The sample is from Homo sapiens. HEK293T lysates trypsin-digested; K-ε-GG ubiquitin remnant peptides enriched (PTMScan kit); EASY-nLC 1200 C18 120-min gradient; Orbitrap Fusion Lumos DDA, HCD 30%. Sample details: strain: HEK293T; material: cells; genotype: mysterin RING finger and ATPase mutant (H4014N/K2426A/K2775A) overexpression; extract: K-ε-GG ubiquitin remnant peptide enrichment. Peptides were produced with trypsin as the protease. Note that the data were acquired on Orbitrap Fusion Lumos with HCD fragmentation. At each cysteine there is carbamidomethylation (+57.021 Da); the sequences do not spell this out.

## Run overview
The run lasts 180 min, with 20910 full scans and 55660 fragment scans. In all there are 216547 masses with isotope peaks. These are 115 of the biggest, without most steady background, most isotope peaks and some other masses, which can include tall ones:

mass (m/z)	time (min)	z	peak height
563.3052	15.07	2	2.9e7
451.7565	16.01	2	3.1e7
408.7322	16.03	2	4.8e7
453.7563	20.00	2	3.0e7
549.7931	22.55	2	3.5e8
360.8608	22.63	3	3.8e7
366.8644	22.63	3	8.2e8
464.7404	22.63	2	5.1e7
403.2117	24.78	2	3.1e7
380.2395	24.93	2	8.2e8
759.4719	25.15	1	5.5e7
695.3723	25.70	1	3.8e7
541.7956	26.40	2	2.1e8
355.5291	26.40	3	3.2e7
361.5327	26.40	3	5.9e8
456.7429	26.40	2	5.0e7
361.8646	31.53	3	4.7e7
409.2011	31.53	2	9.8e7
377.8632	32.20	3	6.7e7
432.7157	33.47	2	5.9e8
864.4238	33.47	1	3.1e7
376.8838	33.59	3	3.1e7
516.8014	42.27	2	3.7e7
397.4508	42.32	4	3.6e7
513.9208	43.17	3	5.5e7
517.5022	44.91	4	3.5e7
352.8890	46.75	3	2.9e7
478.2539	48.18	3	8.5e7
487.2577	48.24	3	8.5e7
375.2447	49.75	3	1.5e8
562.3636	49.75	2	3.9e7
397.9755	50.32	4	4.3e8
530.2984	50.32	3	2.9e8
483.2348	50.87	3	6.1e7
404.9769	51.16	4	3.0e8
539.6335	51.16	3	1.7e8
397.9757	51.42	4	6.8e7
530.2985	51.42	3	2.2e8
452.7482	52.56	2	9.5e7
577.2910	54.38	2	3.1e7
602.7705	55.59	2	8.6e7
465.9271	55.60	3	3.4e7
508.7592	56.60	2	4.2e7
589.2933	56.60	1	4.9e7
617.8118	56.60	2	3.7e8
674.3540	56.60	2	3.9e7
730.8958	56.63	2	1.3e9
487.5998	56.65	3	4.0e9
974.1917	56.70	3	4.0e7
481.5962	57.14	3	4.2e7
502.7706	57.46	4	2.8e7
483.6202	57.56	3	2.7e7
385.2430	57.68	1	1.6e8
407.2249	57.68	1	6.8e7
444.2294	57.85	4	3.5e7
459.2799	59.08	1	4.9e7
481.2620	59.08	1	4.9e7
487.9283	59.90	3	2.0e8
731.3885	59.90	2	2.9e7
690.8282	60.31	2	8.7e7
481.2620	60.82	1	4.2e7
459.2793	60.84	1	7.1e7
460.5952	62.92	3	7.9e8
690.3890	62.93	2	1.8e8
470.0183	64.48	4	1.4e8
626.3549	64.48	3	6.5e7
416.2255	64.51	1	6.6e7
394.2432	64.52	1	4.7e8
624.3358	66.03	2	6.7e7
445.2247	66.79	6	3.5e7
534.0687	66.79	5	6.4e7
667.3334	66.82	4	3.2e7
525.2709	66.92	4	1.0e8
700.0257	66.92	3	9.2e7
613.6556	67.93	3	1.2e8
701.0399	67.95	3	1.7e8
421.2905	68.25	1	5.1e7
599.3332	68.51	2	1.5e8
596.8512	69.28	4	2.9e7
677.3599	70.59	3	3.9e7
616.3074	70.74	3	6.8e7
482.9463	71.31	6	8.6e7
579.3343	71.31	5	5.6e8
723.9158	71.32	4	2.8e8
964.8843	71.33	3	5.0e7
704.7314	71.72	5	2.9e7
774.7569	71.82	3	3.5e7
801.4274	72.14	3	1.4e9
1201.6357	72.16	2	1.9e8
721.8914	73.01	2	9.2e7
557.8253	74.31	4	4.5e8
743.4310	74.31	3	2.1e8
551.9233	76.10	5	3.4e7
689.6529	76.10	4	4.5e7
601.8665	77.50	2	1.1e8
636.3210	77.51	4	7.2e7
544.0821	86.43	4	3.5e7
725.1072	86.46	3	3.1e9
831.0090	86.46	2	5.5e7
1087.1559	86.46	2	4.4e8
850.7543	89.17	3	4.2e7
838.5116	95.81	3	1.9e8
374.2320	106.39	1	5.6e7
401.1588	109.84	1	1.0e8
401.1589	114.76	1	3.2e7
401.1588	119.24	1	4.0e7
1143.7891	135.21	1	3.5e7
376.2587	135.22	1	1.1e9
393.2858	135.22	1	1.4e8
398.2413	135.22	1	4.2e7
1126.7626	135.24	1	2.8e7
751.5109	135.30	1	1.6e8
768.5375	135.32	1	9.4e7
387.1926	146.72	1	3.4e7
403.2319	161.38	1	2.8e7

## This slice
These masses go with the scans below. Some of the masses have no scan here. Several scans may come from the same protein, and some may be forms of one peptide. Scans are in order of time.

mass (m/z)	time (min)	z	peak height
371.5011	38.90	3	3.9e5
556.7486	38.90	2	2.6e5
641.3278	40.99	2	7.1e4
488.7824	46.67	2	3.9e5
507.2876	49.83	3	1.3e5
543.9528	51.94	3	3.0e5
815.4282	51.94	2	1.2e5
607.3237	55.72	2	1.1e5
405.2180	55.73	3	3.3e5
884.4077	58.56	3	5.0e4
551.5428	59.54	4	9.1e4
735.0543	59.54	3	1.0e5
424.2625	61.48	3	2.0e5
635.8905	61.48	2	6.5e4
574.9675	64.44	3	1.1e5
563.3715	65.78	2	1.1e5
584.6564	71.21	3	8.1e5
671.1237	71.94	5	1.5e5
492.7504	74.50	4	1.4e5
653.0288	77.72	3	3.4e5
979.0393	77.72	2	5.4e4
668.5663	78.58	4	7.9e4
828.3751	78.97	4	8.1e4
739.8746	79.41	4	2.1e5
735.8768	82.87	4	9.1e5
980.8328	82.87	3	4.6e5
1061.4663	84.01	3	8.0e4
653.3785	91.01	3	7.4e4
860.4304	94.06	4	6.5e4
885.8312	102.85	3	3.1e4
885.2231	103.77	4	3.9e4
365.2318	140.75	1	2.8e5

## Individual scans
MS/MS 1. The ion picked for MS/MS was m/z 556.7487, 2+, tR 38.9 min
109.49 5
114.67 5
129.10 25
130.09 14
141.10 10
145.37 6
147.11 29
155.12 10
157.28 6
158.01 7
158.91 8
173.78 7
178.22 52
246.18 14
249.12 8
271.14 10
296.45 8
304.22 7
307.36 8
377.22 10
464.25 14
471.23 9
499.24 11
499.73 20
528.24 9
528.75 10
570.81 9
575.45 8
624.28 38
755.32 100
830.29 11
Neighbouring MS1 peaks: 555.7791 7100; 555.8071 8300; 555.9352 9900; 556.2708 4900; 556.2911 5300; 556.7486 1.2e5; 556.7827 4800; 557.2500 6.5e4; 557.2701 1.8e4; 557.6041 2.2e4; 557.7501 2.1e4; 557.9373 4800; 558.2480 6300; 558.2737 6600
Fragment assignments:
147.11: y1 +K
246.18: y2 +V
377.22: y3 +M
464.25: y4 +S
624.28: y5 +C
755.32: y6 +M
499.24: y7^2 +K[+114.0429]
129.10: y1-H2O
130.09: y1-NH3
Putative IDs:
#1 DK[+114.0429]MCSMVK: 0.99
Source protein: Small ribosomal subunit protein eS1 (RPS3A, P61247)

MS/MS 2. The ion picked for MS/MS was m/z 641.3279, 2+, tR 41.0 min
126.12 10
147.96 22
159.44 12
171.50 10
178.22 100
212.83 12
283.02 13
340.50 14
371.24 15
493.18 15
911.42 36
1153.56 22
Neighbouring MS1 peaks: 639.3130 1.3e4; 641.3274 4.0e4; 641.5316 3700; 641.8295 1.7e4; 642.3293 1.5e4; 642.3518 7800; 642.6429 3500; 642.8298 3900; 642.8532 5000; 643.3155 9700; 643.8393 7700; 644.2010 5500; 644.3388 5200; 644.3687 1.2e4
Fragment assignments:
911.42: y7
1153.56: y8 +K[+114.0429]
371.24: b2 +KK[+114.0429]
Putative IDs:
#1 KK[+114.0429]MMEIMTR: 0.65
#2 K[+114.0429]KMMEIMTR: 0.25
The doubt is over which residue is modified.
Source protein: Small ribosomal subunit protein eS1 (RPS3A, P61247)

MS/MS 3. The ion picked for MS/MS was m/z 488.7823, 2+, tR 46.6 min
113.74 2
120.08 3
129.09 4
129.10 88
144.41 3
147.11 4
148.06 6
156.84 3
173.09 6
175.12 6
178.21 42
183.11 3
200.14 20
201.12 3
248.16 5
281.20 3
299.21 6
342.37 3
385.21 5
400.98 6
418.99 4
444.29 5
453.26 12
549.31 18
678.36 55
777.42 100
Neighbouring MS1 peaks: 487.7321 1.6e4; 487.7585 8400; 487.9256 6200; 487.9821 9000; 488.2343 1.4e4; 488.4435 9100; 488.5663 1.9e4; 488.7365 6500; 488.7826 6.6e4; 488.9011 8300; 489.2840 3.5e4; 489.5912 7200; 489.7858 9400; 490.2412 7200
Fragment assignments: none made
Putative IDs: no peptide assigned

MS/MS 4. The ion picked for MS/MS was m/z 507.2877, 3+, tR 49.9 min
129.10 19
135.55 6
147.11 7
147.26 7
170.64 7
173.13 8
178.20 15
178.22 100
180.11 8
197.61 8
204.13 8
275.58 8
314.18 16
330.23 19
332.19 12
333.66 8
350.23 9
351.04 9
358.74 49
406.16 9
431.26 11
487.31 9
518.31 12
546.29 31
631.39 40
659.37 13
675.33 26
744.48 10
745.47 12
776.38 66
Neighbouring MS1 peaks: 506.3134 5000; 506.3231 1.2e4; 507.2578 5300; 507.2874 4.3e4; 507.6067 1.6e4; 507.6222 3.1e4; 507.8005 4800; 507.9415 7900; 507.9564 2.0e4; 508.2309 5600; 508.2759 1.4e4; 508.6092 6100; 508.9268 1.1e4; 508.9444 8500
Fragment assignments:
147.11: y1 +K
204.13: y2 +G
332.19: y3 +Q
431.26: y4 +V
546.29: y5 +D
675.33: y6 +E
776.38: y7 +T
518.31: b3 +KFK[+114.0429]
631.39: b4 +L
744.48: b5 +I
129.10: y1-H2O
314.18: y3-H2O
Putative IDs:
#1 KFK[+114.0429]LITEDVQGK: 0.65
#2 K[+114.0429]FKLITEDVQGK: 0.35
The doubt is over which residue is modified.
Source protein: Small ribosomal subunit protein eS1 (RPS3A, P61247)

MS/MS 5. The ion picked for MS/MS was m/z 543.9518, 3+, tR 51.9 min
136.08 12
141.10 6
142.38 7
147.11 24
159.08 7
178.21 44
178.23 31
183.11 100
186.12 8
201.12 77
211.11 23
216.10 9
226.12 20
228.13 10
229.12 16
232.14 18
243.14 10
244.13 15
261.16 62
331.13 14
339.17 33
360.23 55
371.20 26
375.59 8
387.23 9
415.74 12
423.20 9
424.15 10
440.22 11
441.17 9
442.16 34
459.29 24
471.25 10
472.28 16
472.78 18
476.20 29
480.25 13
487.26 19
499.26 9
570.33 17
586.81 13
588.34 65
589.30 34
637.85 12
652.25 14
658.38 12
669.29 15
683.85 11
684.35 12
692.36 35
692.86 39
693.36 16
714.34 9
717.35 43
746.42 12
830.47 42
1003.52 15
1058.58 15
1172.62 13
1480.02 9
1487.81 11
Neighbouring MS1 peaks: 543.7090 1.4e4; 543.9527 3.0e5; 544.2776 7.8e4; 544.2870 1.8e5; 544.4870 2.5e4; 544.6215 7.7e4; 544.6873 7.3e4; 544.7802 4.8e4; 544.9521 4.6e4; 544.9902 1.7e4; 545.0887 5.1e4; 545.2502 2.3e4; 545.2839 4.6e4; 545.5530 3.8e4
Fragment assignments:
147.11: y1 +K
261.16: y2 +N
360.23: y3 +V
459.29: y4 +V
588.34: y5 +E
830.47: y6 +K[+114.0429]
415.74: y6^2
472.28: y7^2 +L
1058.58: y8 +D
1172.62: y9 +N
586.81: y9^2
229.12: b2 +EV
243.14: y2-H2O
244.13: y2-NH3
570.33: y5-H2O
692.36: y11-H2O^2
692.86: y11-NH3^2
211.11: b2-H2O
339.17: b3-H2O
440.22: b4-H2O
669.29: b6-H2O
201.12: a2
216.10: internal TN
228.13: internal VQ
331.13: internal TND
471.25: internal DLK[+114.0429]
472.78: y7^2+i
Putative IDs:
#1 EVQTNDLK[+114.0429]EVVNK: 0.99
Source protein: Small ribosomal subunit protein eS1 (RPS3A, P61247)

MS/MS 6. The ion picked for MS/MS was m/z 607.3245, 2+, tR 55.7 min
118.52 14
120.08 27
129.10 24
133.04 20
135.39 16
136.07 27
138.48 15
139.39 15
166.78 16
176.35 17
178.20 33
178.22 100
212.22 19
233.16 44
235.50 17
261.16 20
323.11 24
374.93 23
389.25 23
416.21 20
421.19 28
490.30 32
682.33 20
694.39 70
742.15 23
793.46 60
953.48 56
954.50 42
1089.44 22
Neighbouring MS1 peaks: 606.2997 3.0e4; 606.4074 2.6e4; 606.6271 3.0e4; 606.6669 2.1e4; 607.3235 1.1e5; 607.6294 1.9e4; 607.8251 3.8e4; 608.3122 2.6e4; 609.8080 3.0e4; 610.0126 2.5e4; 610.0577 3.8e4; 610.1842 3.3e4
Fragment assignments:
389.25: y2 +K[+114.0429]K
490.30: y3 +T
694.39: y5 +GF
793.46: y6 +V
953.48: y7 +C
261.16: b2 +LF
421.19: b3 +C
129.10: y1-H2O
233.16: a2
120.08: imm(F)
133.04: imm(C(cam))
Putative IDs:
#1 LFCVGFTK[+114.0429]K: 0.99
Source protein: Small ribosomal subunit protein eS1 (RPS3A, P61247)

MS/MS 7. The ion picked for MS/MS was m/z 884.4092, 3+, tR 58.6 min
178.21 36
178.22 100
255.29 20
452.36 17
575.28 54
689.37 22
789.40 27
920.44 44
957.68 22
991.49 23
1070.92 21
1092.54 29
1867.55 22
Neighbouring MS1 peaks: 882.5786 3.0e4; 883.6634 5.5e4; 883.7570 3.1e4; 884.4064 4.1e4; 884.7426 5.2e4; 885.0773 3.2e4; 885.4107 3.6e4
Fragment assignments:
575.28: y5
789.40: y7 +TL
920.44: y8 +M
991.49: y9 +A
1092.54: y10 +T
Putative IDs:
#1 IK[+114.0429]DDGPSQSESATETAMTLPSESR: 0.60
#2 none of these: 0.40
Source protein: Leucine-rich repeat-containing protein 40 (LRRC40, Q9H9A6), if the peptide is right

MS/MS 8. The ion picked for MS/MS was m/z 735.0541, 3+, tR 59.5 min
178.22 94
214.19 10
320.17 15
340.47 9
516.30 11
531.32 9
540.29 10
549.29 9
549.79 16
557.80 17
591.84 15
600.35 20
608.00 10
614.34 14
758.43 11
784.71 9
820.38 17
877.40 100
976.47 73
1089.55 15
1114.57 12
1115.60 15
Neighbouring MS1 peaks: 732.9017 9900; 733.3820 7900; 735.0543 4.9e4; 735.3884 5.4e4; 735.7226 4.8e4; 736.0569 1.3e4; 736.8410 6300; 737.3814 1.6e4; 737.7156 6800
Fragment assignments:
820.38: y7
877.40: y8 +G
976.47: y9 +V
1089.55: y10 +I
320.17: b2 +YR
516.30: b4 +PV
758.43: b5 +K[+114.0429]
557.80: b8^2 +LNE
614.34: b9^2 +I
549.29: b8-NH3^2
Putative IDs:
#1 YRPVK[+114.0429]LNEIVGNEDTVSR: 0.90
Source protein: Replication factor C subunit 2 (RFC2, P35250)

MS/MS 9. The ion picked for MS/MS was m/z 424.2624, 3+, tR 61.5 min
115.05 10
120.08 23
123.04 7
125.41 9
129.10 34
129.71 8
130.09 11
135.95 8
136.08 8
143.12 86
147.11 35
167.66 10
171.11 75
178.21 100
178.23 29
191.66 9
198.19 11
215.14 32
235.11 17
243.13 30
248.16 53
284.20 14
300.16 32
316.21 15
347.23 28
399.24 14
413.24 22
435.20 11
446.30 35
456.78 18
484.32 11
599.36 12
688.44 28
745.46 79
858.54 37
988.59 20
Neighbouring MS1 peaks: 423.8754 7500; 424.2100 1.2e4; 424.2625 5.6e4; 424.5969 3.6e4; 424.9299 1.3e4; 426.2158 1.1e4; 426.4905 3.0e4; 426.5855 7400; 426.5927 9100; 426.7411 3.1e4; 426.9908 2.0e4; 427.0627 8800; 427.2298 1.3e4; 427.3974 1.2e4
Fragment assignments:
147.11: y1 +K
248.16: y2 +T
347.23: y3 +V
446.30: y4 +V
688.44: y5 +K[+114.0429]
745.46: y6 +G
858.54: y7 +L
171.11: b2 +LG
284.20: b3 +L
413.24: b4 +E
129.10: y1-H2O
130.09: y1-NH3
215.14: y4-NH3^2
143.12: a2
243.13: internal LE
300.16: internal GLE
399.24: internal GK[+114.0429]V
Putative IDs:
#1 LGLELGK[+114.0429]VVTK: 0.99
Source protein: Ribose-phosphate pyrophosphokinase 1 (PRPS1, P60891) (or a close relative)

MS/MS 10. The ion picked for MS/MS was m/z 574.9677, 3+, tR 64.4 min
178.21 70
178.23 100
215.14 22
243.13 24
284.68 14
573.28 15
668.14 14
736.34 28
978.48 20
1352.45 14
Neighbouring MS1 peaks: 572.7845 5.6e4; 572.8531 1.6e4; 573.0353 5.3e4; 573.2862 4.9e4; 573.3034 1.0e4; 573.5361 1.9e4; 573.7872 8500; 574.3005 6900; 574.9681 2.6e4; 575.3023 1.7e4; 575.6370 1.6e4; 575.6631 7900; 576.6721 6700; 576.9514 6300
Fragment assignments:
736.34: y6
978.48: y8 +EI
243.13: b2 +LE
215.14: a2
Putative IDs:
#1 LEFIK[+114.0429]EIGYTHMK: 0.90
Source protein: Replication factor C subunit 2 (RFC2, P35250)

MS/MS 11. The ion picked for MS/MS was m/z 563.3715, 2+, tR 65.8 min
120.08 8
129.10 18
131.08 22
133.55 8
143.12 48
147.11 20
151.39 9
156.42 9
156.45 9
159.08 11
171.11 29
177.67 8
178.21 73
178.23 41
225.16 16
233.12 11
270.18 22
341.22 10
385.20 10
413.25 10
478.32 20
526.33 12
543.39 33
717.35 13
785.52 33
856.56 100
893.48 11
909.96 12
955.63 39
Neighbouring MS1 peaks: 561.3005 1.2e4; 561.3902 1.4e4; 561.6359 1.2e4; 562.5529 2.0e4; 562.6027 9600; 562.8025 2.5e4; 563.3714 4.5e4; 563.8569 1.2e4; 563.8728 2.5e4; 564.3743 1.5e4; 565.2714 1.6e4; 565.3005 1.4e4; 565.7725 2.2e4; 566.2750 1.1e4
Fragment assignments:
147.11: y1 +K
543.39: y5
785.52: y6 +K[+114.0429]
856.56: y7 +A
955.63: y8 +V
478.32: y8^2
171.11: b2 +GL
270.18: b3 +V
341.22: b4 +A
129.10: y1-H2O
143.12: a2
413.25: internal VAK[+114.0429]
526.33: internal LVAK[+114.0429]
Putative IDs:
#1 GLVAK[+114.0429]GLLLK: 0.90
#2 GLVAK[+114.0429]GLLIK: 0.05
I/L variants: identical fragment masses.
Source protein: Interleukin enhancer-binding factor 3 (ILF3, Q12906) (or a close relative)

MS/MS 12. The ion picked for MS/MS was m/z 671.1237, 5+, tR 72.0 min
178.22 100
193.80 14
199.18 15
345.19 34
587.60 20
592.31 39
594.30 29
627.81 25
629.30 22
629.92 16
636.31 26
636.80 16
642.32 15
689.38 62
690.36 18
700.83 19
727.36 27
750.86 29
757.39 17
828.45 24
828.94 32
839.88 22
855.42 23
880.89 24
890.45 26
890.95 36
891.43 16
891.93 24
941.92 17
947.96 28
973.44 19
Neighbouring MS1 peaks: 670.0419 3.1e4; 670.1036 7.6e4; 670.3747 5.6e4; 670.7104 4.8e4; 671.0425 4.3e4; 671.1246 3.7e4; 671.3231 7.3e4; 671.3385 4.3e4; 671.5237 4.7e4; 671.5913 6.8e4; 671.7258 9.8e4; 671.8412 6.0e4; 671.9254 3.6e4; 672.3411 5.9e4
Fragment assignments:
629.30: y5
973.44: y8 +NMV
636.31: y11^2 +AVQ
700.83: y12^2 +E
757.39: y13^2 +L
627.81: b10^2
855.42: b14^2
941.92: y16-NH3^2
Putative IDs:
#1 HVMAK[+114.0429]HSSVYPTQEELEAVQNMVSHTER: 0.90
Source protein: Interleukin enhancer-binding factor 3 (ILF3, Q12906)

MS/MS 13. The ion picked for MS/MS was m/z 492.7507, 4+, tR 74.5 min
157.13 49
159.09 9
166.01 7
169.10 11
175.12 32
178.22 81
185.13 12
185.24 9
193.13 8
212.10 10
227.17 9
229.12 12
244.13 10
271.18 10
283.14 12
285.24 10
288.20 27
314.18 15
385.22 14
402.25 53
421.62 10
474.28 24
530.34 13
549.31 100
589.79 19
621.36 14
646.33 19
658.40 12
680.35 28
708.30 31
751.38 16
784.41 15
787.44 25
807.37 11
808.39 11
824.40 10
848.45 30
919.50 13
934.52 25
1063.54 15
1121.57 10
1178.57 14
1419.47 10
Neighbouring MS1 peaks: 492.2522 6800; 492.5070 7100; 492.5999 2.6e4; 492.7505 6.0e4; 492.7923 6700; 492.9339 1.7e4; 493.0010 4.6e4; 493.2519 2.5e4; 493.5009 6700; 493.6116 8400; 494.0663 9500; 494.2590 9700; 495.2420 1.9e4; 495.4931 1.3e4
Fragment assignments:
175.12: y1 +R
288.20: y2 +I
402.25: y3 +N
549.31: y4 +F
680.35: y5 +M
848.45: y7 +PA
244.13: b2 +KD
708.30: b5 +WYD
807.37: b6 +V
271.18: y2-NH3
385.22: y3-NH3
169.10: internal AP
314.18: internal K[+114.0429]A
159.09: imm(W)
Putative IDs:
#1 KDWYDVK[+114.0429]APAMFNIR: 0.99
Source protein: Small ribosomal subunit protein eS1 (RPS3A, P61247)

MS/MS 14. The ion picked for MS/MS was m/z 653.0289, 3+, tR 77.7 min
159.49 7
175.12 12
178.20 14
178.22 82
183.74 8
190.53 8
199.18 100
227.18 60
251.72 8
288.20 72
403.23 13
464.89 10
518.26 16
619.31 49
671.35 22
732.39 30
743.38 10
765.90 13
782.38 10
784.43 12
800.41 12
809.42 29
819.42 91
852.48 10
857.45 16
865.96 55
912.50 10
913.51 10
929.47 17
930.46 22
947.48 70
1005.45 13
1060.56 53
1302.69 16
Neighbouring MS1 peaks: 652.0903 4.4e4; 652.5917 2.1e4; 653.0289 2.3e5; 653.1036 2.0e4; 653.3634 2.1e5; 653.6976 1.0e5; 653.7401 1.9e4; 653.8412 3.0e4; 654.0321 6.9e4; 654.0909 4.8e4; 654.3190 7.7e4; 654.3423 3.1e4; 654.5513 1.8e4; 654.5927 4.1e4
Fragment assignments:
175.12: y1 +R
288.20: y2 +L
403.23: y3 +D
518.26: y4 +D
619.31: y5 +T
732.39: y6 +L
819.42: y7 +S
947.48: y8 +Q
1060.56: y9 +L
1302.69: y10 +K[+114.0429]
765.90: y12^2 +NN
809.42: y13^2 +S
865.96: y14^2 +I
227.18: b2 +LI
929.47: y8-H2O
930.46: y8-NH3
800.41: y13-H2O^2
857.45: y14-NH3^2
199.18: a2
Putative IDs:
#1 LIISNNK[+114.0429]LQSLTDDLR: 0.99
Source protein: Leucine-rich repeat-containing protein 40 (LRRC40, Q9H9A6)

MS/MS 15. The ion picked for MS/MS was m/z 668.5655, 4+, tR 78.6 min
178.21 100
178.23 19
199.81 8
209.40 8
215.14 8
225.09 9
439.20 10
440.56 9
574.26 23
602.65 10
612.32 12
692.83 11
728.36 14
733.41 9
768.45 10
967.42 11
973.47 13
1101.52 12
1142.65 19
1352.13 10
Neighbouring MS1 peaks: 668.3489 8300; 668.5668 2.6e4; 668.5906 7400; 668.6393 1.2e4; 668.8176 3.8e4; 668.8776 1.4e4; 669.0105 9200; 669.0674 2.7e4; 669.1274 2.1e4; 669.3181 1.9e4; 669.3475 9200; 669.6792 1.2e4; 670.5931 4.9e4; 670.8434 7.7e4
Fragment assignments:
728.36: y6
973.47: y8 +NM
1101.52: y9 +Q
225.09: b2 +HS
574.26: b5 +SVY
Putative IDs:
#1 HSSVYPTQEELEAVQNMVSHTER: 0.60
#2 none of these: 0.40
Source protein: Interleukin enhancer-binding factor 3 (ILF3, Q12906), if the peptide is right

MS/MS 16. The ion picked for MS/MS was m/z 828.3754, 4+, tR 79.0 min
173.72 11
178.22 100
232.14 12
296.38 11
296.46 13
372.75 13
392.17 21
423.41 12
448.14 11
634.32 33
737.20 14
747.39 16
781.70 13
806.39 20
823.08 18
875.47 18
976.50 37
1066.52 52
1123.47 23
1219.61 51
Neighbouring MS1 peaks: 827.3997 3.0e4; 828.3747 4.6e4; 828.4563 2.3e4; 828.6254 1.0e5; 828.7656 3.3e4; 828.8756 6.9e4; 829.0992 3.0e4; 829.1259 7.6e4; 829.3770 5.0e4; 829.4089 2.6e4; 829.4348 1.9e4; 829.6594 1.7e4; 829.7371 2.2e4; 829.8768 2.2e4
Fragment assignments:
232.14: y2 +GR
392.17: y3 +C
634.32: y4 +K[+114.0429]
747.39: y5 +L
976.50: y7 +TQ
1219.61: y9 +GW
1066.52: b9
806.39: b7-H2O
Putative IDs:
#1 KFSNPYSIEYSELDCEEGWTQLK[+114.0429]CGR: 0.90
Source protein: Interferon-induced protein with tetratricopeptide repeats 3 (IFIT3, O14879)

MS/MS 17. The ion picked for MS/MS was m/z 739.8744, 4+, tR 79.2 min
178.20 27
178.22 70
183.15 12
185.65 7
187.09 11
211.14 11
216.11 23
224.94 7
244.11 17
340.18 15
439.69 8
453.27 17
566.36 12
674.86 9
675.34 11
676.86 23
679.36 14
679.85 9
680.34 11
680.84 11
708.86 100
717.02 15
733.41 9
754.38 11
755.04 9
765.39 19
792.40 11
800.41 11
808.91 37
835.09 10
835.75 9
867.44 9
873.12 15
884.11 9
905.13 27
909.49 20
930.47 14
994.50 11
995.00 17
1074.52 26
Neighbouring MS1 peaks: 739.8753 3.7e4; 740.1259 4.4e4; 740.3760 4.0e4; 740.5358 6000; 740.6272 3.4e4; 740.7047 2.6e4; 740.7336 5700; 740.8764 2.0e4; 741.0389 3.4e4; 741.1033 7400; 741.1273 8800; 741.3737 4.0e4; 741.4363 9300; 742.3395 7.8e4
Fragment assignments:
680.34: y13^2
708.86: y14^2 +G
765.39: y15^2 +I
808.91: y16^2 +S
994.50: y18^2 +EK[+114.0429]
1074.52: y19^2 +C
754.38: y20^3 +L
835.09: y22^3 +EL
905.13: y24^3 +PL
244.11: b2 +GW
676.86: y14-CH4SO^2
800.41: y16-NH3^2
216.11: a2
183.15: internal PL-CO
211.14: internal PL
340.18: internal PLE
453.27: internal PLEL
566.36: internal PLELL
680.84: y13^2+i
995.00: y18^2+i
Putative IDs:
#1 GWPLELLCEK[+114.0429]SIGTANRPM[+15.9949]GAGEALR: 0.90
Source protein: Interleukin enhancer-binding factor 3 (ILF3, Q12906)

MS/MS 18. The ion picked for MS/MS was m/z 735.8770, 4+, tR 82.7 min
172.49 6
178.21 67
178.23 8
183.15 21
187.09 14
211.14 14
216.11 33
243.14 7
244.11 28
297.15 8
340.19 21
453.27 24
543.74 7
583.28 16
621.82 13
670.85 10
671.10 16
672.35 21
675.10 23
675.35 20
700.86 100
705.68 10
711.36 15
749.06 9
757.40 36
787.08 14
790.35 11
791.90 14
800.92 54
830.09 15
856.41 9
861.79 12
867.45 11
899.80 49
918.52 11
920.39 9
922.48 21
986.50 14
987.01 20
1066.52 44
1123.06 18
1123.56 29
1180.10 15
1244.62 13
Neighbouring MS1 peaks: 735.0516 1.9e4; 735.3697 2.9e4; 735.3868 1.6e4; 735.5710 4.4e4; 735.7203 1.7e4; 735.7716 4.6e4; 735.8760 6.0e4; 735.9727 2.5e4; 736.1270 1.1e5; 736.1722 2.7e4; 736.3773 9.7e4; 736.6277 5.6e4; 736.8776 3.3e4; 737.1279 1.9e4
Relative to scan 17, this peptide measures about 15.99 Da lighter. The peaks in common include that scan's b2. Shifted by that mass, divided by the ion's charge: scan 17's y13^2 to 672.35, y14^2 to 700.86, y15^2 to 757.40, y16^2 to 800.92, y18^2 to 986.50.
Fragment assignments:
621.82: y12^2
672.35: y13^2 +T
700.86: y14^2 +G
757.40: y15^2 +I
800.92: y16^2 +S
986.50: y18^2 +EK[+114.0429]
1066.52: y19^2 +C
711.36: y19^3
1123.06: y20^2 +L
749.06: y20^3
867.45: y23^3 +LEL
899.80: y24^3 +P
675.10: y24^4
244.11: b2 +GW
583.28: b5 +PLE
791.90: y16-H2O^2
216.11: a2
183.15: internal PL-CO
211.14: internal PL
243.14: internal LE
340.19: internal PLE
453.27: internal PLEL
675.35: y24^4+i
1123.56: y20^2+i
Putative IDs:
#1 GWPLELLCEK[+114.0429]SIGTANRPMGAGEALR: 0.90
Source protein: Interleukin enhancer-binding factor 3 (ILF3, Q12906)

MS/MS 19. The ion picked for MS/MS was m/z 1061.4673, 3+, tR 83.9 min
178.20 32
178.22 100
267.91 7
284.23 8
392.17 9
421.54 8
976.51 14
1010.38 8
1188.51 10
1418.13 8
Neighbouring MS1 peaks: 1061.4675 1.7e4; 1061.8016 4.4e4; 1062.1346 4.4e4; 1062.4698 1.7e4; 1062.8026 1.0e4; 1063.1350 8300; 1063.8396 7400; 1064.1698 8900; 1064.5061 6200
Fragment assignments:
392.17: y3 +CGR
976.51: y7
1188.51: b10
Putative IDs:
#1 FSNPYSIEYSELDCEEGWTQLK[+114.0429]CGR: 0.60
#2 none of these: 0.40
Source protein: Interferon-induced protein with tetratricopeptide repeats 3 (IFIT3, O14879), if the peptide is right

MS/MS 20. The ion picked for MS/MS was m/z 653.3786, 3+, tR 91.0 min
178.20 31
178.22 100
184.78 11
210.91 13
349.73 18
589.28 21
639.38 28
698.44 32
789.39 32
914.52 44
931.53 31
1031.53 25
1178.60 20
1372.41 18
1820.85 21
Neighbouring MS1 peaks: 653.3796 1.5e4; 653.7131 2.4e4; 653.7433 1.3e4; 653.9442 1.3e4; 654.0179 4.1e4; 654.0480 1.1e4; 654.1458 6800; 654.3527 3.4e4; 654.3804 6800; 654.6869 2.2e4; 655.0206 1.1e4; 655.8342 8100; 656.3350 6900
Fragment assignments:
698.44: y6
349.73: y6^2
914.52: y8 +SE
931.53: b7
Putative IDs:
#1 VK[+114.0429]ELISFLSEPEILVK: 0.60
#2 none of these: 0.40
Source protein: RAB7A-interacting MON1-CCZ1 complex subunit 1 (RIMOC1, A6NDU8), if the peptide is right

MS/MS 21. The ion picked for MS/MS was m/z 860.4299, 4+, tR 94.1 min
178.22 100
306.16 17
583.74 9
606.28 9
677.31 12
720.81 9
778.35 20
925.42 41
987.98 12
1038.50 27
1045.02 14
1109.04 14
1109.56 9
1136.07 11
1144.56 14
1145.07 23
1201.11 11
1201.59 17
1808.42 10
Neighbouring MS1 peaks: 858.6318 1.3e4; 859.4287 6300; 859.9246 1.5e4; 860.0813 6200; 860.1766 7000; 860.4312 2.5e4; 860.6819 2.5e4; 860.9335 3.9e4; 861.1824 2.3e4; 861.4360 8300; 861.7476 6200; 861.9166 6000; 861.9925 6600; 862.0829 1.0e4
Fragment assignments:
306.16: y2 +MR
677.31: y6
778.35: y7 +T
925.42: y8 +F
1038.50: y9 +I
987.98: b16^2
1109.04: b18^2 +LE
1144.56: b19^2 +A
1201.11: b20^2 +I
1145.07: b19^2+i
Putative IDs:
#1 LMNVIEK[+114.0429]ERVPYTDDGLEAIIFTAQGDMR: 0.90
Source protein: Replication factor C subunit 2 (RFC2, P35250)

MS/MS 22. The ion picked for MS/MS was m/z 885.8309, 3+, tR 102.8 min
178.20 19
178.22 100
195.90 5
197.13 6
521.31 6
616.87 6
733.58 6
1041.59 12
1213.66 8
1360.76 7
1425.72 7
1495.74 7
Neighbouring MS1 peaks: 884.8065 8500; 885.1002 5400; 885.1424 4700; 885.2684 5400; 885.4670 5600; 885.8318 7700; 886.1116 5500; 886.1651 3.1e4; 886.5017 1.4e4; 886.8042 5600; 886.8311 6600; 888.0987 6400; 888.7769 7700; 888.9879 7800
Fragment assignments:
1041.59: y8
521.31: y8^2
1213.66: y10 +TA
1360.76: y11 +F
Putative IDs:
#1 QLLPMLLQGTSIFTAPK[+114.0429]EIAEIK: 0.50
#2 QLLPMLLQGTSIFTAPKEIAEIK[+114.0429]: 0.10
#3 none of these: 0.40
The doubt is over which residue is modified.
Source protein: Helicase MOV-10 (MOV10, Q9HCE1), if the peptide is right

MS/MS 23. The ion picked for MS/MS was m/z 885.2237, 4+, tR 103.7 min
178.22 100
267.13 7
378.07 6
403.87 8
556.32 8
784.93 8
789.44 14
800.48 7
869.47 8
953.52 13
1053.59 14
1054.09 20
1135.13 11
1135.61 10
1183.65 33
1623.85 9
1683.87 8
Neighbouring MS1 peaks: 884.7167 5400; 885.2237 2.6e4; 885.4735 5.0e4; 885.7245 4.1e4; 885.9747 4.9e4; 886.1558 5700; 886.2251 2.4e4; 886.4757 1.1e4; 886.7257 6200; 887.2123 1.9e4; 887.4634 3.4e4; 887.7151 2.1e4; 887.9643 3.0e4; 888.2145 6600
Fragment assignments:
556.32: y5
869.47: y8 +ALE
953.52: y16^2
1053.59: y18^2 +SL
1135.13: y19^2 +Y
1183.65: y20^2 +P
789.44: y20^3
1054.09: y18^2+i
Putative IDs:
#1 LDLSNNDISSLPYSLGNLHLK[+114.0429]FLALEGNPLR: 0.60
#2 none of these: 0.40
Source protein: Leucine-rich repeat-containing protein 40 (LRRC40, Q9H9A6), if the peptide is right

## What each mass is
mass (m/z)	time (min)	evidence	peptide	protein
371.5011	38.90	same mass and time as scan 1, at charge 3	DK[+114.0429]MCSMVK	RPS3A
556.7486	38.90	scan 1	DK[+114.0429]MCSMVK	RPS3A
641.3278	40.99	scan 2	KK[+114.0429]MMEIMTR (site uncertain)	RPS3A
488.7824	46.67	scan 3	no label	-
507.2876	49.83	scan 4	KFK[+114.0429]LITEDVQGK (site uncertain)	RPS3A
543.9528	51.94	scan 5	EVQTNDLK[+114.0429]EVVNK	RPS3A
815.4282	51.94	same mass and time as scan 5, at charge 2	EVQTNDLK[+114.0429]EVVNK	RPS3A
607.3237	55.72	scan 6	LFCVGFTK[+114.0429]K	RPS3A
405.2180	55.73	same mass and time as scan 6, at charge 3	LFCVGFTK[+114.0429]K	RPS3A
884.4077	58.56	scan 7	IK[+114.0429]DDGPSQSESATETAMTLPSESR (uncertain)	LRRC40, if the peptide is right
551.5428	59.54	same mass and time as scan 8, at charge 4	YRPVK[+114.0429]LNEIVGNEDTVSR	RFC2
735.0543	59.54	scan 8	YRPVK[+114.0429]LNEIVGNEDTVSR	RFC2
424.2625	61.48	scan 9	LGLELGK[+114.0429]VVTK	PRPS1 (or a close relative)
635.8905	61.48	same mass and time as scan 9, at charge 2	LGLELGK[+114.0429]VVTK	PRPS1 (or a close relative)
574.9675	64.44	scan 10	LEFIK[+114.0429]EIGYTHMK	RFC2
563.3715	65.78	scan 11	GLVAK[+114.0429]GLLLK	ILF3 (or a close relative)
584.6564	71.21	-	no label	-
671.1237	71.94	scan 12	HVMAK[+114.0429]HSSVYPTQEELEAVQNMVSHTER	ILF3
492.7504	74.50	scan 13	KDWYDVK[+114.0429]APAMFNIR	RPS3A
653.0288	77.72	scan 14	LIISNNK[+114.0429]LQSLTDDLR	LRRC40
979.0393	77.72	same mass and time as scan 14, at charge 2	LIISNNK[+114.0429]LQSLTDDLR	LRRC40
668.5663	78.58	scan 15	HSSVYPTQEELEAVQNMVSHTER (uncertain)	ILF3, if the peptide is right
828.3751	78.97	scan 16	KFSNPYSIEYSELDCEEGWTQLK[+114.0429]CGR	IFIT3
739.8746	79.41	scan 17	GWPLELLCEK[+114.0429]SIGTANRPM[+15.9949]GAGEALR	ILF3
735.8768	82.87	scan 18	GWPLELLCEK[+114.0429]SIGTANRPMGAGEALR	ILF3
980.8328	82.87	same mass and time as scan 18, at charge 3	GWPLELLCEK[+114.0429]SIGTANRPMGAGEALR	ILF3
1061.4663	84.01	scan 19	FSNPYSIEYSELDCEEGWTQLK[+114.0429]CGR (uncertain)	IFIT3, if the peptide is right
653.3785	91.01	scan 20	VK[+114.0429]ELISFLSEPEILVK (uncertain)	RIMOC1, if the peptide is right
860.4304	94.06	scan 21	LMNVIEK[+114.0429]ERVPYTDDGLEAIIFTAQGDMR	RFC2
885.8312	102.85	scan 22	QLLPMLLQGTSIFTAPK[+114.0429]EIAEIK (uncertain)	MOV10, if the peptide is right
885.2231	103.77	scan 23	LDLSNNDISSLPYSLGNLHLK[+114.0429]FLALEGNPLR (uncertain)	LRRC40, if the peptide is right
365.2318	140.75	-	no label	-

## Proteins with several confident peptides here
- Scans 1, 2, 4, 5, 6 and 13: 6 peptides of Small ribosomal subunit protein eS1 (RPS3A, P61247). These scans cover residues 28-42, 83-94, 108-115, 137-145 and 166-187 of its 264 residues.
- Scans 8, 10 and 21: 3 peptides of Replication factor C subunit 2 (RFC2, P35250). These scans cover residues 42-59, 202-230 and 314-326 of its 354 residues.
- Scans 11, 12, 17 and 18: 3 peptides of Interleukin enhancer-binding factor 3 (ILF3, Q12906). These scans cover residues 13-40, 96-105 and 248-273 of its 894 residues. 1 of the peptides could also come from a close relative. Scan 15 may belong here too.